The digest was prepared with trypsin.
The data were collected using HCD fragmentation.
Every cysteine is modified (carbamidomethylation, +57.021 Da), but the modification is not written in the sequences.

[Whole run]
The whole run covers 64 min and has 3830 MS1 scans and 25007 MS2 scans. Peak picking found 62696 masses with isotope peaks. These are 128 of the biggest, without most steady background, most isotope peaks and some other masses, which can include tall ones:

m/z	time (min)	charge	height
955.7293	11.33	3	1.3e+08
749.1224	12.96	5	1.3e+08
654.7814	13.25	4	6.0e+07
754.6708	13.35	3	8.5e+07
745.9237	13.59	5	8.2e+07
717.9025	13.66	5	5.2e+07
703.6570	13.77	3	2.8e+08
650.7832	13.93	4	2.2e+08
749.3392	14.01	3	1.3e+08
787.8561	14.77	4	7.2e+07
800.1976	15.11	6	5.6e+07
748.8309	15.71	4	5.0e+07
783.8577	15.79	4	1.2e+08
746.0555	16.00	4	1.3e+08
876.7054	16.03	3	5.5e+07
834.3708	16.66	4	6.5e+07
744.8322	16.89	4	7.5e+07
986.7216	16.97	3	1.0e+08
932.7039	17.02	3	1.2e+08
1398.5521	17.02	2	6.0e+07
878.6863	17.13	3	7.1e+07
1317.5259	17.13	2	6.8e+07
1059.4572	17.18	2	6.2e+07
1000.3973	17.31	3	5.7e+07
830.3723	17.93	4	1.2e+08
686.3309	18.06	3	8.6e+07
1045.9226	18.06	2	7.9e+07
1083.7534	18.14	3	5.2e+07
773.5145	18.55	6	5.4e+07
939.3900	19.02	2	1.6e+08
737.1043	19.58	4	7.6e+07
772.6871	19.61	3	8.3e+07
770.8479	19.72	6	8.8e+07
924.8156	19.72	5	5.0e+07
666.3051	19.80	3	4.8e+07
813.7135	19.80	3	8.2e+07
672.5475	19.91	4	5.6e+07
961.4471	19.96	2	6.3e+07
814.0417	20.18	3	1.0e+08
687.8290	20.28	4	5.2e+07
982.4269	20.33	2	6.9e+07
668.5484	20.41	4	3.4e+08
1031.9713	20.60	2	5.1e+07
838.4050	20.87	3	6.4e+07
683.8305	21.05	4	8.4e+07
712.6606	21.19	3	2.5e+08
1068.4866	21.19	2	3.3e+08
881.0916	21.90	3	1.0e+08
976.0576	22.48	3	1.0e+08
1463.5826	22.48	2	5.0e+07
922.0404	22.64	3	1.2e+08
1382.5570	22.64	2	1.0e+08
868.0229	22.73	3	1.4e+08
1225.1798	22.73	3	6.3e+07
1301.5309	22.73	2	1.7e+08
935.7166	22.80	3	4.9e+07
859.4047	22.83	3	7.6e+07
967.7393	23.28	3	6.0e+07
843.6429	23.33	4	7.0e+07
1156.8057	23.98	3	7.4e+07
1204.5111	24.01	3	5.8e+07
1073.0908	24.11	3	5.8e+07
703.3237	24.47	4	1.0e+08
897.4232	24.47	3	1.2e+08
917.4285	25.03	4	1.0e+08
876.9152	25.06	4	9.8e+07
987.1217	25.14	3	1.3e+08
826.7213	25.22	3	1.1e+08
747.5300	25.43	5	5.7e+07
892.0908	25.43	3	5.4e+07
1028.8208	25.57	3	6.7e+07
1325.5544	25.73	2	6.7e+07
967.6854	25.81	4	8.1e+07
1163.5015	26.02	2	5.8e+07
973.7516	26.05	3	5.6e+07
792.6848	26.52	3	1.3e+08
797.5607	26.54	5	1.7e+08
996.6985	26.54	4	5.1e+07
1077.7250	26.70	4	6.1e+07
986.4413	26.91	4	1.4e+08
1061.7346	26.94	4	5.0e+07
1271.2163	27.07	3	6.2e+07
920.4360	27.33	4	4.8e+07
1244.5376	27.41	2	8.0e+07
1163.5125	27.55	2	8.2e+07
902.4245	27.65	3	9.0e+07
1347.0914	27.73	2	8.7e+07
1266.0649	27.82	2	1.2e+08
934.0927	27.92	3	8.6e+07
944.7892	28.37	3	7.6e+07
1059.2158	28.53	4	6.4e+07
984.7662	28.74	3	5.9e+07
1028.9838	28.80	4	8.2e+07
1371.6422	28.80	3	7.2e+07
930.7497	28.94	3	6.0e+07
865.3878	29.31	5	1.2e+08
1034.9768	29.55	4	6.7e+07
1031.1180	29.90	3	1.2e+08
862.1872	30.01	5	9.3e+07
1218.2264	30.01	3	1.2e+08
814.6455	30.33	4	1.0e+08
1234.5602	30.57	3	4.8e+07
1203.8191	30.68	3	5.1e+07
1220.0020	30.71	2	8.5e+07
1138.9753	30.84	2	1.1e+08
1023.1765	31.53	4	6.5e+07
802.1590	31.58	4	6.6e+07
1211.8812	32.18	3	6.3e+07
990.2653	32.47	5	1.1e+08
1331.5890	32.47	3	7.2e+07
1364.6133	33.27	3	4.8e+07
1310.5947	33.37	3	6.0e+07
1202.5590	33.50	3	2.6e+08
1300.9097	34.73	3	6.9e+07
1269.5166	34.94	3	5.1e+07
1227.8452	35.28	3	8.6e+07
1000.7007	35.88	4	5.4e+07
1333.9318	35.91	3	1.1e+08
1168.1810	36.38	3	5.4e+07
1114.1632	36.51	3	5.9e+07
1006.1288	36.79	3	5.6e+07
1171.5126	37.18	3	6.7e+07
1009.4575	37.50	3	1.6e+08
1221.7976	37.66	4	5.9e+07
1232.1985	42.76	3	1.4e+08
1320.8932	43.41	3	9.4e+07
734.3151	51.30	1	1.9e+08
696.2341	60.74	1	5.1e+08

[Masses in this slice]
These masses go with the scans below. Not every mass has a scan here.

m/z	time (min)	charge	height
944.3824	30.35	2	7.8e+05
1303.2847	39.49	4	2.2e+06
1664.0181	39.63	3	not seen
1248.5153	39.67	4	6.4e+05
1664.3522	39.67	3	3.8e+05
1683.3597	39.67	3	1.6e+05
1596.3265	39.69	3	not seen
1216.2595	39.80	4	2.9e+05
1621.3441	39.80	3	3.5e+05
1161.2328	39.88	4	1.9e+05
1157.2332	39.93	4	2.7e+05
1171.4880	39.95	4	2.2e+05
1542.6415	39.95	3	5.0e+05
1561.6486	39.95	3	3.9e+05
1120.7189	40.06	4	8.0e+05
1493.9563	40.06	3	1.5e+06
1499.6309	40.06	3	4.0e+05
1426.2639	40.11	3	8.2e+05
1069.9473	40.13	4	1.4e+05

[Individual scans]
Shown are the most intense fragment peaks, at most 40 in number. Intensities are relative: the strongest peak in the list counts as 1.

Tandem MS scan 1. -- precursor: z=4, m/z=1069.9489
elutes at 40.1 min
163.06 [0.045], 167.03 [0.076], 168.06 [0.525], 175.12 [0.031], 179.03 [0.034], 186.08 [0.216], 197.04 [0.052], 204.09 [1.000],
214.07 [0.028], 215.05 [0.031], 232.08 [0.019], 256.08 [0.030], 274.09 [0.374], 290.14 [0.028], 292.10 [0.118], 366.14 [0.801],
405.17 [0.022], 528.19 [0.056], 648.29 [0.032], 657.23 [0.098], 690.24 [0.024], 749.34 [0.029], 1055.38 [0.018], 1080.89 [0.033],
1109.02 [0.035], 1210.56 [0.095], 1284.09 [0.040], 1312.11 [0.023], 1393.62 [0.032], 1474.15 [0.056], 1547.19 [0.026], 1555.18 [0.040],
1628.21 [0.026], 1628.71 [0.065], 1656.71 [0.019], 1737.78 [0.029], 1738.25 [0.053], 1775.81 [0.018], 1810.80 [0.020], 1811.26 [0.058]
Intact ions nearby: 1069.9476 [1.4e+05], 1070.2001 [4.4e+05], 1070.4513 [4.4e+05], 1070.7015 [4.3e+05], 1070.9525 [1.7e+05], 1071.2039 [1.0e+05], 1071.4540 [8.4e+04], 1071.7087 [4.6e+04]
Annotation: 175.12 = y1 | 290.14 = y2 | 405.17 = y3 | 648.29 = y6 | 749.34 = y7 | 168.06 = HexNAc-2H2O oxonium | 186.08 = HexNAc-H2O oxonium | 204.09 = HexNAc oxonium | 274.09 = NeuAc-H2O oxonium | 292.10 = NeuAc oxonium | 366.14 = HexHexNAc oxonium | 528.19 = Hex2HexNAc oxonium | 657.23 = HexHexNAcNeuAc oxonium | 1109.02 = Y0^2 | 1210.56 = Y1^2 | 1312.11 = Y2^2 | 1474.15 = Y4^2 | 1555.18 = Y5^2
Match: SLGSGGSVSQLFSN[+2059.7349]FTGSVDDR
Confidence: 90%
Runners-up: -

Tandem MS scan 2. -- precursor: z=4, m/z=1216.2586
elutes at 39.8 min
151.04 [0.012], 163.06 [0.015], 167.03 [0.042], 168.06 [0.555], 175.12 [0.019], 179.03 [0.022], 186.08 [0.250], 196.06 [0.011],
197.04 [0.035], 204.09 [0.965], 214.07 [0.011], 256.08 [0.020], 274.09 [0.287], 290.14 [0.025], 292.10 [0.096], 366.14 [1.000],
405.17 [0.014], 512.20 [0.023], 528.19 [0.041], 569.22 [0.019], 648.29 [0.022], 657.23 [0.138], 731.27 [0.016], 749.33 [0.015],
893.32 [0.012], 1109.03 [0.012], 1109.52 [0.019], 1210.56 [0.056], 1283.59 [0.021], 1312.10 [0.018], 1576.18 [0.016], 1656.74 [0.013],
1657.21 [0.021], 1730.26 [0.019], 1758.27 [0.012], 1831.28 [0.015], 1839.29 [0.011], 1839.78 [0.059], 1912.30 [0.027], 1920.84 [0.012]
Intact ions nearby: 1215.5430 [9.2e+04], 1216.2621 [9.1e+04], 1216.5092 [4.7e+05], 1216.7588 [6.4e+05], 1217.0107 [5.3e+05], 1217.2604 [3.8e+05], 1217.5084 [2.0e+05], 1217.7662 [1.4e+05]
Annotation: 175.12 = y1 | 290.14 = y2 | 405.17 = y3 | 648.29 = y6 | 749.33 = y7 | 168.06 = HexNAc-2H2O oxonium | 186.08 = HexNAc-H2O oxonium | 204.09 = HexNAc oxonium | 366.14 = HexHexNAc oxonium | 512.20 = HexHexNAcFuc oxonium | 528.19 = Hex2HexNAc oxonium | 1109.03 = Y0^2 | 1210.56 = Y1^2 | 1283.59 = Y1+Fuc^2 | 1312.10 = Y2^2 | 1109.52 = Y0^2 isotope
Match: SLGSGGSVSQLFSNFTGSVDDR carrying about 2645 Da of N-glycan of unsettled composition
Confidence: 90%
Runners-up: -

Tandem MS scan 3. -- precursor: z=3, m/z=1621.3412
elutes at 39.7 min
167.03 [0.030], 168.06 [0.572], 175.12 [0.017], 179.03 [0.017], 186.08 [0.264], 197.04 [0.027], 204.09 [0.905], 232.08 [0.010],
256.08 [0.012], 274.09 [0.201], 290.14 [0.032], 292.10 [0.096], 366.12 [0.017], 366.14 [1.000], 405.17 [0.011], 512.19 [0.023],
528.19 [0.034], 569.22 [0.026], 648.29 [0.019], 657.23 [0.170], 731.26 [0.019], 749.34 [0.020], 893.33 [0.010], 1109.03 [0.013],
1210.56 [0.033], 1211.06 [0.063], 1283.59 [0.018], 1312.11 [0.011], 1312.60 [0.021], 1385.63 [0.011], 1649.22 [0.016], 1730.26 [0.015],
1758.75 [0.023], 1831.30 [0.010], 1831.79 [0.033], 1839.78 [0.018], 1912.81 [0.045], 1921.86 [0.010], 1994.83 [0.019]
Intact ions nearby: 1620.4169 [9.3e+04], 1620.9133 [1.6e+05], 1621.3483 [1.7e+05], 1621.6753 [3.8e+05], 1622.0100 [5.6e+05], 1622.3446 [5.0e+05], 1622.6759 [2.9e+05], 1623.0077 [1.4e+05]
Annotation: 175.12 = y1 | 290.14 = y2 | 405.17 = y3 | 648.29 = y6 | 749.34 = y7 | 168.06 = HexNAc-2H2O oxonium | 186.08 = HexNAc-H2O oxonium | 204.09 = HexNAc oxonium | 366.14 = HexHexNAc oxonium | 512.19 = HexHexNAcFuc oxonium | 528.19 = Hex2HexNAc oxonium | 1109.03 = Y0^2 | 1210.56 = Y1^2 | 1283.59 = Y1+Fuc^2 | 1312.11 = Y2^2 | 1211.06 = Y1^2 isotope | 1312.60 = Y2^2 isotope
Match: SLGSGGSVSQLFSNFTGSVDDR plus an N-glycan near 2645 Da; its composition is open
Confidence: 90%
Runners-up: -

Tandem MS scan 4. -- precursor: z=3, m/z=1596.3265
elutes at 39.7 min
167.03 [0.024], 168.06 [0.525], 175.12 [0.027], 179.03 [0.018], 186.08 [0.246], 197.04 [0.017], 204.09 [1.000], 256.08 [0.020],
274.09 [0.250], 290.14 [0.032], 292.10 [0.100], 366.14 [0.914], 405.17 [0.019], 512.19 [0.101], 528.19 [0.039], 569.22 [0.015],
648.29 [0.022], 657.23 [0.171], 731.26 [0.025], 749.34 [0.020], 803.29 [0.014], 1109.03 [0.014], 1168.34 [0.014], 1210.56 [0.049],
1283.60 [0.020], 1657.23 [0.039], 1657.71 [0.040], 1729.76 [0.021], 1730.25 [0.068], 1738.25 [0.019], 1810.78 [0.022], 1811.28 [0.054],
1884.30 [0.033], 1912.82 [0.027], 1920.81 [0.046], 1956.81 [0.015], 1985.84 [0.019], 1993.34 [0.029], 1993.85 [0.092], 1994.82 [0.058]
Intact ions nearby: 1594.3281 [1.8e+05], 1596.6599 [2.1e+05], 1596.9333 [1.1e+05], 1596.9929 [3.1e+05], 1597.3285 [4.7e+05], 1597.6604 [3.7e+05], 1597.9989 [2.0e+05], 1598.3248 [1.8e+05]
Annotation: 175.12 = y1 | 290.14 = y2 | 405.17 = y3 | 648.29 = y6 | 749.34 = y7 | 168.06 = HexNAc-2H2O oxonium | 186.08 = HexNAc-H2O oxonium | 204.09 = HexNAc oxonium | 274.09 = NeuAc-H2O oxonium | 292.10 = NeuAc oxonium | 366.14 = HexHexNAc oxonium | 528.19 = Hex2HexNAc oxonium | 657.23 = HexHexNAcNeuAc oxonium | 1109.03 = Y0^2 | 1210.56 = Y1^2
Match: SLGSGGSVSQLFSNFTGSVDDR with an N-glycan of about 2570 Da, composition not settled
Confidence: 90%
Runners-up: -

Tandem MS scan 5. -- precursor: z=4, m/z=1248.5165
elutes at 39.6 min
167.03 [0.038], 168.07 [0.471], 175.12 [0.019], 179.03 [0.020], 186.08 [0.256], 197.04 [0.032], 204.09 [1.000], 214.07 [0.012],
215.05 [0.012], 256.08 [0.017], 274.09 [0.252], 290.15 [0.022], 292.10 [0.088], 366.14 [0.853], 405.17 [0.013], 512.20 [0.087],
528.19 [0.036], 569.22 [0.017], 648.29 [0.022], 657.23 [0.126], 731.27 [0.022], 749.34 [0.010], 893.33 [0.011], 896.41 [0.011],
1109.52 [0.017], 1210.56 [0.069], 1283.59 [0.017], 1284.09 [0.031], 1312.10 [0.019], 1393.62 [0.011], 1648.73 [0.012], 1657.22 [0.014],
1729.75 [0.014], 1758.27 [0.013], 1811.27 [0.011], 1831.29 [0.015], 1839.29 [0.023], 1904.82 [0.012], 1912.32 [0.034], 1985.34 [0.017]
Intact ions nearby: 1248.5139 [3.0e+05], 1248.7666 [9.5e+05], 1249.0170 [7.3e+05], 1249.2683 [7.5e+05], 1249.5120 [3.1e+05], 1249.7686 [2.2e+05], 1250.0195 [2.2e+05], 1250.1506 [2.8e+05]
Annotation: 175.12 = y1 | 290.15 = y2 | 405.17 = y3 | 648.29 = y6 | 749.34 = y7 | 896.41 = y8 | 168.07 = HexNAc-2H2O oxonium | 186.08 = HexNAc-H2O oxonium | 204.09 = HexNAc oxonium | 274.09 = NeuAc-H2O oxonium | 292.10 = NeuAc oxonium | 366.14 = HexHexNAc oxonium | 512.20 = HexHexNAcFuc oxonium | 528.19 = Hex2HexNAc oxonium | 657.23 = HexHexNAcNeuAc oxonium | 1210.56 = Y1^2 | 1283.59 = Y1+Fuc^2 | 1312.10 = Y2^2 | 1284.09 = Y1+Fuc^2 isotope
Match: SLGSGGSVSQLFSNFTGSVDDR, glycosylated (about 2774 Da of glycan, composition uncertain)
Confidence: 90%
Runners-up: -

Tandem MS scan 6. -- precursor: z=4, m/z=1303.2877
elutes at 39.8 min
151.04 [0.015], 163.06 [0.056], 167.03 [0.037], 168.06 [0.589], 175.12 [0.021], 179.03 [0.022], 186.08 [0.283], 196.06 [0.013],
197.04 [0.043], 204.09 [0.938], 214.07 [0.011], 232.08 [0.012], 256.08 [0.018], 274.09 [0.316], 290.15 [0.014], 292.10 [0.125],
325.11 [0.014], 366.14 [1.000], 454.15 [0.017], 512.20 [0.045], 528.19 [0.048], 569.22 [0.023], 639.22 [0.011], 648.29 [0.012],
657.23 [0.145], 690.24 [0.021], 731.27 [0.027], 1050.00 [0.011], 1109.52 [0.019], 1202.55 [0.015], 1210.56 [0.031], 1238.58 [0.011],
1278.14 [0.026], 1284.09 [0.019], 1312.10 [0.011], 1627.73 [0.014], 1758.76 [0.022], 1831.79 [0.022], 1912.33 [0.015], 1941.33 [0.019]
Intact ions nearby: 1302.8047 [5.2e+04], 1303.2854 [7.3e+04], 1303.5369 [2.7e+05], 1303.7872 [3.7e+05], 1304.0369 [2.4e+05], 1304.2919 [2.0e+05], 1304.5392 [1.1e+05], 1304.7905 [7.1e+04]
Annotation: no assignments
Match: unassigned

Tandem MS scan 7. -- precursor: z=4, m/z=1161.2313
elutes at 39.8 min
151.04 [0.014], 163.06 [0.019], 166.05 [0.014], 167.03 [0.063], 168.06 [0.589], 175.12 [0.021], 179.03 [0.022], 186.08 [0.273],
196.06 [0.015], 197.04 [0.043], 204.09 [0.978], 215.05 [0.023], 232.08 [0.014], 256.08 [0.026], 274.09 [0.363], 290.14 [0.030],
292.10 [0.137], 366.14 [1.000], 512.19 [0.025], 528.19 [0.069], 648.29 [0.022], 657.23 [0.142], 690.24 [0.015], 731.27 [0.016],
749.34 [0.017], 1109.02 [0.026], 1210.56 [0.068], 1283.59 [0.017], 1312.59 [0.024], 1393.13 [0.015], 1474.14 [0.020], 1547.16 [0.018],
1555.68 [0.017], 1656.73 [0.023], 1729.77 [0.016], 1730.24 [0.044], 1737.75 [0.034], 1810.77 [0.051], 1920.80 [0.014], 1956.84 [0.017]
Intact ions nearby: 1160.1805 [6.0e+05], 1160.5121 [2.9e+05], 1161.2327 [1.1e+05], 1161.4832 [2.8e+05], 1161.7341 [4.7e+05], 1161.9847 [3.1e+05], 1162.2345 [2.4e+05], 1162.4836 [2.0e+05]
Annotation: no assignments
Match: unidentified

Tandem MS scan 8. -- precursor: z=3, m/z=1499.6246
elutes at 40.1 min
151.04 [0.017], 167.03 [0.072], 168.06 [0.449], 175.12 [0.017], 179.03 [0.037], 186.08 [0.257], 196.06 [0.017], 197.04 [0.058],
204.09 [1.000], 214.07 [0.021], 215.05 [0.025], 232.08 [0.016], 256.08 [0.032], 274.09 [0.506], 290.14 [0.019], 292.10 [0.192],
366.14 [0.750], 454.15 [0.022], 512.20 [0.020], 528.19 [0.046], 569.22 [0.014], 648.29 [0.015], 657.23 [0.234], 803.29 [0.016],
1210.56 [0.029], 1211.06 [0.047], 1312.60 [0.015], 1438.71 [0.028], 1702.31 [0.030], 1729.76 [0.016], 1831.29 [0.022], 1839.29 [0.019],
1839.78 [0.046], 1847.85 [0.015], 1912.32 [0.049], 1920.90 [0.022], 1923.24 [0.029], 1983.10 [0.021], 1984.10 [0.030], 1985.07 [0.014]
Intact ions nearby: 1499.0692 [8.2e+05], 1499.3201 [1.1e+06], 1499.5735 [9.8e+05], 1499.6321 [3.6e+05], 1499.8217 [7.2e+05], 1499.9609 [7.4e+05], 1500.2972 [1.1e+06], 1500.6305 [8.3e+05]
Annotation: no assignments
Match: no confident match

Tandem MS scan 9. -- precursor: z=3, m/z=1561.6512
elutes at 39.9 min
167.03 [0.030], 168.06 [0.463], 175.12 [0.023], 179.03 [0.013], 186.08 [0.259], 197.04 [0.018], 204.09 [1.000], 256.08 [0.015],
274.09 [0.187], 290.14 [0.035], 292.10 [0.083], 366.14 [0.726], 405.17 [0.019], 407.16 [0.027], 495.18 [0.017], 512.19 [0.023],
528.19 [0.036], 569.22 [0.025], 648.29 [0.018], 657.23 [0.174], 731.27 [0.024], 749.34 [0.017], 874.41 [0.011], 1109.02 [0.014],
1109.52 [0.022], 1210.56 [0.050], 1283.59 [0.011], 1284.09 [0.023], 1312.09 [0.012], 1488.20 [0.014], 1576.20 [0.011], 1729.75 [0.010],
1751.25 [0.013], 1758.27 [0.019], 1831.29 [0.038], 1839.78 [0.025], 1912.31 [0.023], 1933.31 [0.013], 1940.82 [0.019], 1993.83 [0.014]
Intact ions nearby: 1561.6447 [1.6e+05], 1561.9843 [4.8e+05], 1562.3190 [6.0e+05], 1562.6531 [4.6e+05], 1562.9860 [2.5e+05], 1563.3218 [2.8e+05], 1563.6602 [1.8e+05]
Annotation: 175.12 = y1 | 290.14 = y2 | 405.17 = y3 | 648.29 = y6 | 749.34 = y7 | 168.06 = HexNAc-2H2O oxonium | 186.08 = HexNAc-H2O oxonium | 204.09 = HexNAc oxonium | 274.09 = NeuAc-H2O oxonium | 292.10 = NeuAc oxonium | 366.14 = HexHexNAc oxonium | 512.19 = HexHexNAcFuc oxonium | 528.19 = Hex2HexNAc oxonium | 657.23 = HexHexNAcNeuAc oxonium | 1109.02 = Y0^2 | 1210.56 = Y1^2 | 1283.59 = Y1+Fuc^2 | 1312.09 = Y2^2 | 1109.52 = Y0^2 isotope | 1284.09 = Y1+Fuc^2 isotope
Match: SLGSGGSVSQLFSN[+2465.8937]FTGSVDDR
Confidence: 90%
Runners-up: -

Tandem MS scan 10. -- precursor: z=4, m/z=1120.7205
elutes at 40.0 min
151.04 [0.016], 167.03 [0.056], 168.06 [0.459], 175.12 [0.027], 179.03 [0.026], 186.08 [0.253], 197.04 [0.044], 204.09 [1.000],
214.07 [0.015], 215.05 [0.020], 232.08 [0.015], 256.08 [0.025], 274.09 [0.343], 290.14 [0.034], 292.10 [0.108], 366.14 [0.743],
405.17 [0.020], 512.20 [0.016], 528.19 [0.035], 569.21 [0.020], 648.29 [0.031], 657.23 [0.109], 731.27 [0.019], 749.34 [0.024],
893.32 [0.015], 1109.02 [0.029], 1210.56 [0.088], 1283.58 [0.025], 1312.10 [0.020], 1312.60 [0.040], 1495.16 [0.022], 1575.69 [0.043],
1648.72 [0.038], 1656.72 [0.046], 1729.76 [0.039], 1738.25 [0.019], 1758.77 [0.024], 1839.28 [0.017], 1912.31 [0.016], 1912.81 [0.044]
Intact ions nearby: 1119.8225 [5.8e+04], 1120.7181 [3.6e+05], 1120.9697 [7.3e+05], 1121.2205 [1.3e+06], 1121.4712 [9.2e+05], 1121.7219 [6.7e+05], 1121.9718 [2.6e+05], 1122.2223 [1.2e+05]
Annotation: 175.12 = y1 | 290.14 = y2 | 405.17 = y3 | 648.29 = y6 | 749.34 = y7 | 168.06 = HexNAc-2H2O oxonium | 186.08 = HexNAc-H2O oxonium | 204.09 = HexNAc oxonium | 274.09 = NeuAc-H2O oxonium | 292.10 = NeuAc oxonium | 366.14 = HexHexNAc oxonium | 512.20 = HexHexNAcFuc oxonium | 528.19 = Hex2HexNAc oxonium | 657.23 = HexHexNAcNeuAc oxonium | 1109.02 = Y0^2 | 1210.56 = Y1^2 | 1283.58 = Y1+Fuc^2 | 1312.10 = Y2^2 | 1312.60 = Y2^2 isotope
Match: SLGSGGSVSQLFSN[+2262.8143]FTGSVDDR
Confidence: 90%
Runners-up: -

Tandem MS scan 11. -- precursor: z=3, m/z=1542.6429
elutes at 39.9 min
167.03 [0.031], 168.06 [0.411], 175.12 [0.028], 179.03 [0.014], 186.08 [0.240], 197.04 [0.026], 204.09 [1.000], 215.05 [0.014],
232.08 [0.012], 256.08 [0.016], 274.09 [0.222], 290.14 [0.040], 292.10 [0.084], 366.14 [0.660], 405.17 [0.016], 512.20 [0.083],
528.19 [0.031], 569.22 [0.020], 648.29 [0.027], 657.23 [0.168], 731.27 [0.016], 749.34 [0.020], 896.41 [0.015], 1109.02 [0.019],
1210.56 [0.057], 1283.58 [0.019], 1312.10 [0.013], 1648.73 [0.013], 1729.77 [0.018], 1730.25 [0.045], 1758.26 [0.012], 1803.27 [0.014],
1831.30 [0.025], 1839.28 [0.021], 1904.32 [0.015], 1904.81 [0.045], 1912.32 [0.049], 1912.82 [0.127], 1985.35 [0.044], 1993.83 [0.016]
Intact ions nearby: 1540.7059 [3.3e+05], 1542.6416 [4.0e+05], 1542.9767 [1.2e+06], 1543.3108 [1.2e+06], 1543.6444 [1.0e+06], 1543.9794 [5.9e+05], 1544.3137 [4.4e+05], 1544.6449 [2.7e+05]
Annotation: 175.12 = y1 | 290.14 = y2 | 405.17 = y3 | 648.29 = y6 | 749.34 = y7 | 896.41 = y8 | 168.06 = HexNAc-2H2O oxonium | 186.08 = HexNAc-H2O oxonium | 204.09 = HexNAc oxonium | 274.09 = NeuAc-H2O oxonium | 292.10 = NeuAc oxonium | 366.14 = HexHexNAc oxonium | 512.20 = HexHexNAcFuc oxonium | 528.19 = Hex2HexNAc oxonium | 657.23 = HexHexNAcNeuAc oxonium | 1109.02 = Y0^2 | 1210.56 = Y1^2 | 1283.58 = Y1+Fuc^2 | 1312.10 = Y2^2
Match: SLGSGGSVSQLFSNFTGSVDDR, glycosylated (about 2409 Da of glycan, composition uncertain)
Confidence: 90%
Runners-up: -

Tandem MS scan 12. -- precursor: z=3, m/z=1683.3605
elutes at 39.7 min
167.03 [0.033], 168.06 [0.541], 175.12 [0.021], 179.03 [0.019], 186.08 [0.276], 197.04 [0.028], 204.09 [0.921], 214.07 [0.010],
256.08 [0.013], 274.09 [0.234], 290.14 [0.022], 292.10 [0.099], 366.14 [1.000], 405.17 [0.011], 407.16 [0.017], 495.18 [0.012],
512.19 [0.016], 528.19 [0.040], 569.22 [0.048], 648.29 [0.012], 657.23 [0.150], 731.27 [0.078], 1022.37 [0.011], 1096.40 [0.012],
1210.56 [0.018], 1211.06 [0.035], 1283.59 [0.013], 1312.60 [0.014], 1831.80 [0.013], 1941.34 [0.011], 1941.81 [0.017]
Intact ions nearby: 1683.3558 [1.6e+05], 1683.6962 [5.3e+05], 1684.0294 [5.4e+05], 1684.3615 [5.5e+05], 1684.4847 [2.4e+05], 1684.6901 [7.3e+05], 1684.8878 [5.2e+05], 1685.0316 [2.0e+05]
Annotation: no assignments
Match: no reliable match

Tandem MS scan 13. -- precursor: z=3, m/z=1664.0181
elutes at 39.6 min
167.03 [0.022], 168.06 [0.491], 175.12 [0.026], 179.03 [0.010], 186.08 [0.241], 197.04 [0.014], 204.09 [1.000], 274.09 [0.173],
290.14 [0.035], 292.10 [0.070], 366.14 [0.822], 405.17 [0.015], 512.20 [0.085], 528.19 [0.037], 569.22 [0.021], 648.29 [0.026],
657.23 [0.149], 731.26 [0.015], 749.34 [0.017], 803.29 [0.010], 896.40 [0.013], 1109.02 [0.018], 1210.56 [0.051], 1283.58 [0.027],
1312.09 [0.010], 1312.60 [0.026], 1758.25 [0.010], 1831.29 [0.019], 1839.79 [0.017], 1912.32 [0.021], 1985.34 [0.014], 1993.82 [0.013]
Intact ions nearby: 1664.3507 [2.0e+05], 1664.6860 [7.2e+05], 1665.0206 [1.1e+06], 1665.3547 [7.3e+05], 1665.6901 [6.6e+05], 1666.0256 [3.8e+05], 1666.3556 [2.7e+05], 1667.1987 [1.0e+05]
Annotation: 175.12 = y1 | 290.14 = y2 | 405.17 = y3 | 648.29 = y6 | 749.34 = y7 | 896.40 = y8 | 168.06 = HexNAc-2H2O oxonium | 186.08 = HexNAc-H2O oxonium | 204.09 = HexNAc oxonium | 274.09 = NeuAc-H2O oxonium | 292.10 = NeuAc oxonium | 366.14 = HexHexNAc oxonium | 528.19 = Hex2HexNAc oxonium | 657.23 = HexHexNAcNeuAc oxonium | 1109.02 = Y0^2 | 1210.56 = Y1^2 | 1312.09 = Y2^2
Match: SLGSGGSVSQLFSNFTGSVDDR plus an N-glycan near 2773 Da; its composition is open
Confidence: 90%
Runners-up: -

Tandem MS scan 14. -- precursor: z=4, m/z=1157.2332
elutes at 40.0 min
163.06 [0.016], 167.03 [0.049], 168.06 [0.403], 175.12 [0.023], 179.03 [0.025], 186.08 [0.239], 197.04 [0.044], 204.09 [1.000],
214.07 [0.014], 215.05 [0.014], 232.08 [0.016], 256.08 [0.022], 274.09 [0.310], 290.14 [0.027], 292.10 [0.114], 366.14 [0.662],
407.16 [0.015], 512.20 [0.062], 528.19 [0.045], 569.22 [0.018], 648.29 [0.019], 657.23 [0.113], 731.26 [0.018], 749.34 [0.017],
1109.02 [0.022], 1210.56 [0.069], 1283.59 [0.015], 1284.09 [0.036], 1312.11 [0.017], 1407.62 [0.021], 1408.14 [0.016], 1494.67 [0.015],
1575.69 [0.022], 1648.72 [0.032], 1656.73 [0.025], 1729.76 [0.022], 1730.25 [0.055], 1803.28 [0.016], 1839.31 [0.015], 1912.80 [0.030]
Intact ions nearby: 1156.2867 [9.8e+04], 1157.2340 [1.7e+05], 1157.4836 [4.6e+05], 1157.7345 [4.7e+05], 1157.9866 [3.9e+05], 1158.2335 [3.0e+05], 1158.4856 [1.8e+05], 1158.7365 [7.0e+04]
Annotation: no assignments
Match: no confident match

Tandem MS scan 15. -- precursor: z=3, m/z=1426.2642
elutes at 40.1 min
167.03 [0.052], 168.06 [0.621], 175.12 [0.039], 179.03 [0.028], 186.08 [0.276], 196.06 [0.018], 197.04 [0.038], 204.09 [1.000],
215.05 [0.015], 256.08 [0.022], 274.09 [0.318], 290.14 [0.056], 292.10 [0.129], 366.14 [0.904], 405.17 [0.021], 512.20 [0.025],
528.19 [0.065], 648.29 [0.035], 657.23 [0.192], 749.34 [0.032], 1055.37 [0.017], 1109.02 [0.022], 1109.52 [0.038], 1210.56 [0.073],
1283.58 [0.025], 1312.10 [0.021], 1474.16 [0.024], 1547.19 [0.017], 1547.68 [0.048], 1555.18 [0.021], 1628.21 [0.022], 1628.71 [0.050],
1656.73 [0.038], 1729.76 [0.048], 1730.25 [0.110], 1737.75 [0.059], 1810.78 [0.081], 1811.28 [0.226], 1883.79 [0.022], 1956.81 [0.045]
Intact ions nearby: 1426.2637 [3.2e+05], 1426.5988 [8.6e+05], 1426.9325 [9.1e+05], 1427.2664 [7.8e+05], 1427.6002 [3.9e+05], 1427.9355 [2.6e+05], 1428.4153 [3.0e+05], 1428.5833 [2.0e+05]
Annotation: 175.12 = y1 | 290.14 = y2 | 405.17 = y3 | 648.29 = y6 | 749.34 = y7 | 168.06 = HexNAc-2H2O oxonium | 186.08 = HexNAc-H2O oxonium | 204.09 = HexNAc oxonium | 274.09 = NeuAc-H2O oxonium | 292.10 = NeuAc oxonium | 366.14 = HexHexNAc oxonium | 512.20 = HexHexNAcFuc oxonium | 528.19 = Hex2HexNAc oxonium | 657.23 = HexHexNAcNeuAc oxonium | 1109.02 = Y0^2 | 1210.56 = Y1^2 | 1283.58 = Y1+Fuc^2 | 1312.10 = Y2^2 | 1474.16 = Y4^2 | 1555.18 = Y5^2 | 1109.52 = Y0^2 isotope
Match: SLGSGGSVSQLFSN[+2059.7349]FTGSVDDR
Confidence: 90%
Runners-up: -

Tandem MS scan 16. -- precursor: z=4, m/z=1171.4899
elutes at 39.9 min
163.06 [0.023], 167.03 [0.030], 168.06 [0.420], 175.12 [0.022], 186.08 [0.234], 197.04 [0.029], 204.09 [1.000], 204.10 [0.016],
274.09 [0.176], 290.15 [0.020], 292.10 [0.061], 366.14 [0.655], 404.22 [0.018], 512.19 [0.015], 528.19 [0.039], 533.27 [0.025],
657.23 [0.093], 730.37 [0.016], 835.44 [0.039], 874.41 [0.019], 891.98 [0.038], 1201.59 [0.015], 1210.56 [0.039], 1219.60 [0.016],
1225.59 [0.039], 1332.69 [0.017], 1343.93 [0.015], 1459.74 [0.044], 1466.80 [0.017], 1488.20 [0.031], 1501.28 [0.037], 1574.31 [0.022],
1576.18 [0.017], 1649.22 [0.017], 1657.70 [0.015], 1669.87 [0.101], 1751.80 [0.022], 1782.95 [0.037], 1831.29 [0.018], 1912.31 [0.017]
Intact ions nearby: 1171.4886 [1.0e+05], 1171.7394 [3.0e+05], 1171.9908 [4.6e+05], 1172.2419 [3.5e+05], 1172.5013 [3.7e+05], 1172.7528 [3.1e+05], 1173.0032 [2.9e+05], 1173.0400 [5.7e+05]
Annotation: no assignments
Match: not identified

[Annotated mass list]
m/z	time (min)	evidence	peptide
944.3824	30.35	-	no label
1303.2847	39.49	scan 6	no label
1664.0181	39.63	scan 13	SLGSGGSVSQLFSNFTGSVDDR carrying about 2773 Da of N-glycan of unsettled composition
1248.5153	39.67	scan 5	SLGSGGSVSQLFSNFTGSVDDR, glycosylated (about 2774 Da of glycan, composition uncertain)
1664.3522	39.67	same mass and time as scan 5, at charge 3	SLGSGGSVSQLFSNFTGSVDDR with an N-glycan of about 2774 Da, composition not settled
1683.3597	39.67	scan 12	no label
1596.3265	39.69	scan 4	SLGSGGSVSQLFSNFTGSVDDR carrying about 2570 Da of N-glycan of unsettled composition
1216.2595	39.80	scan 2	SLGSGGSVSQLFSNFTGSVDDR, glycosylated (about 2645 Da of glycan, composition uncertain)
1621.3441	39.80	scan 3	SLGSGGSVSQLFSNFTGSVDDR with an N-glycan of about 2645 Da, composition not settled
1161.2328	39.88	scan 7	no label
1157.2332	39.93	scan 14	no label
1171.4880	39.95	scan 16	no label
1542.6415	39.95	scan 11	SLGSGGSVSQLFSNFTGSVDDR carrying about 2409 Da of N-glycan of unsettled composition
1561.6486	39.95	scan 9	SLGSGGSVSQLFSN[+2465.8937]FTGSVDDR
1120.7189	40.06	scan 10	SLGSGGSVSQLFSN[+2262.8143]FTGSVDDR
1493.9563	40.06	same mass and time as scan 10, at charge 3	SLGSGGSVSQLFSN[+2262.8143]FTGSVDDR
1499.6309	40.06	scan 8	no label
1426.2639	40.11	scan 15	SLGSGGSVSQLFSN[+2059.7349]FTGSVDDR
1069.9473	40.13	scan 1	SLGSGGSVSQLFSN[+2059.7349]FTGSVDDR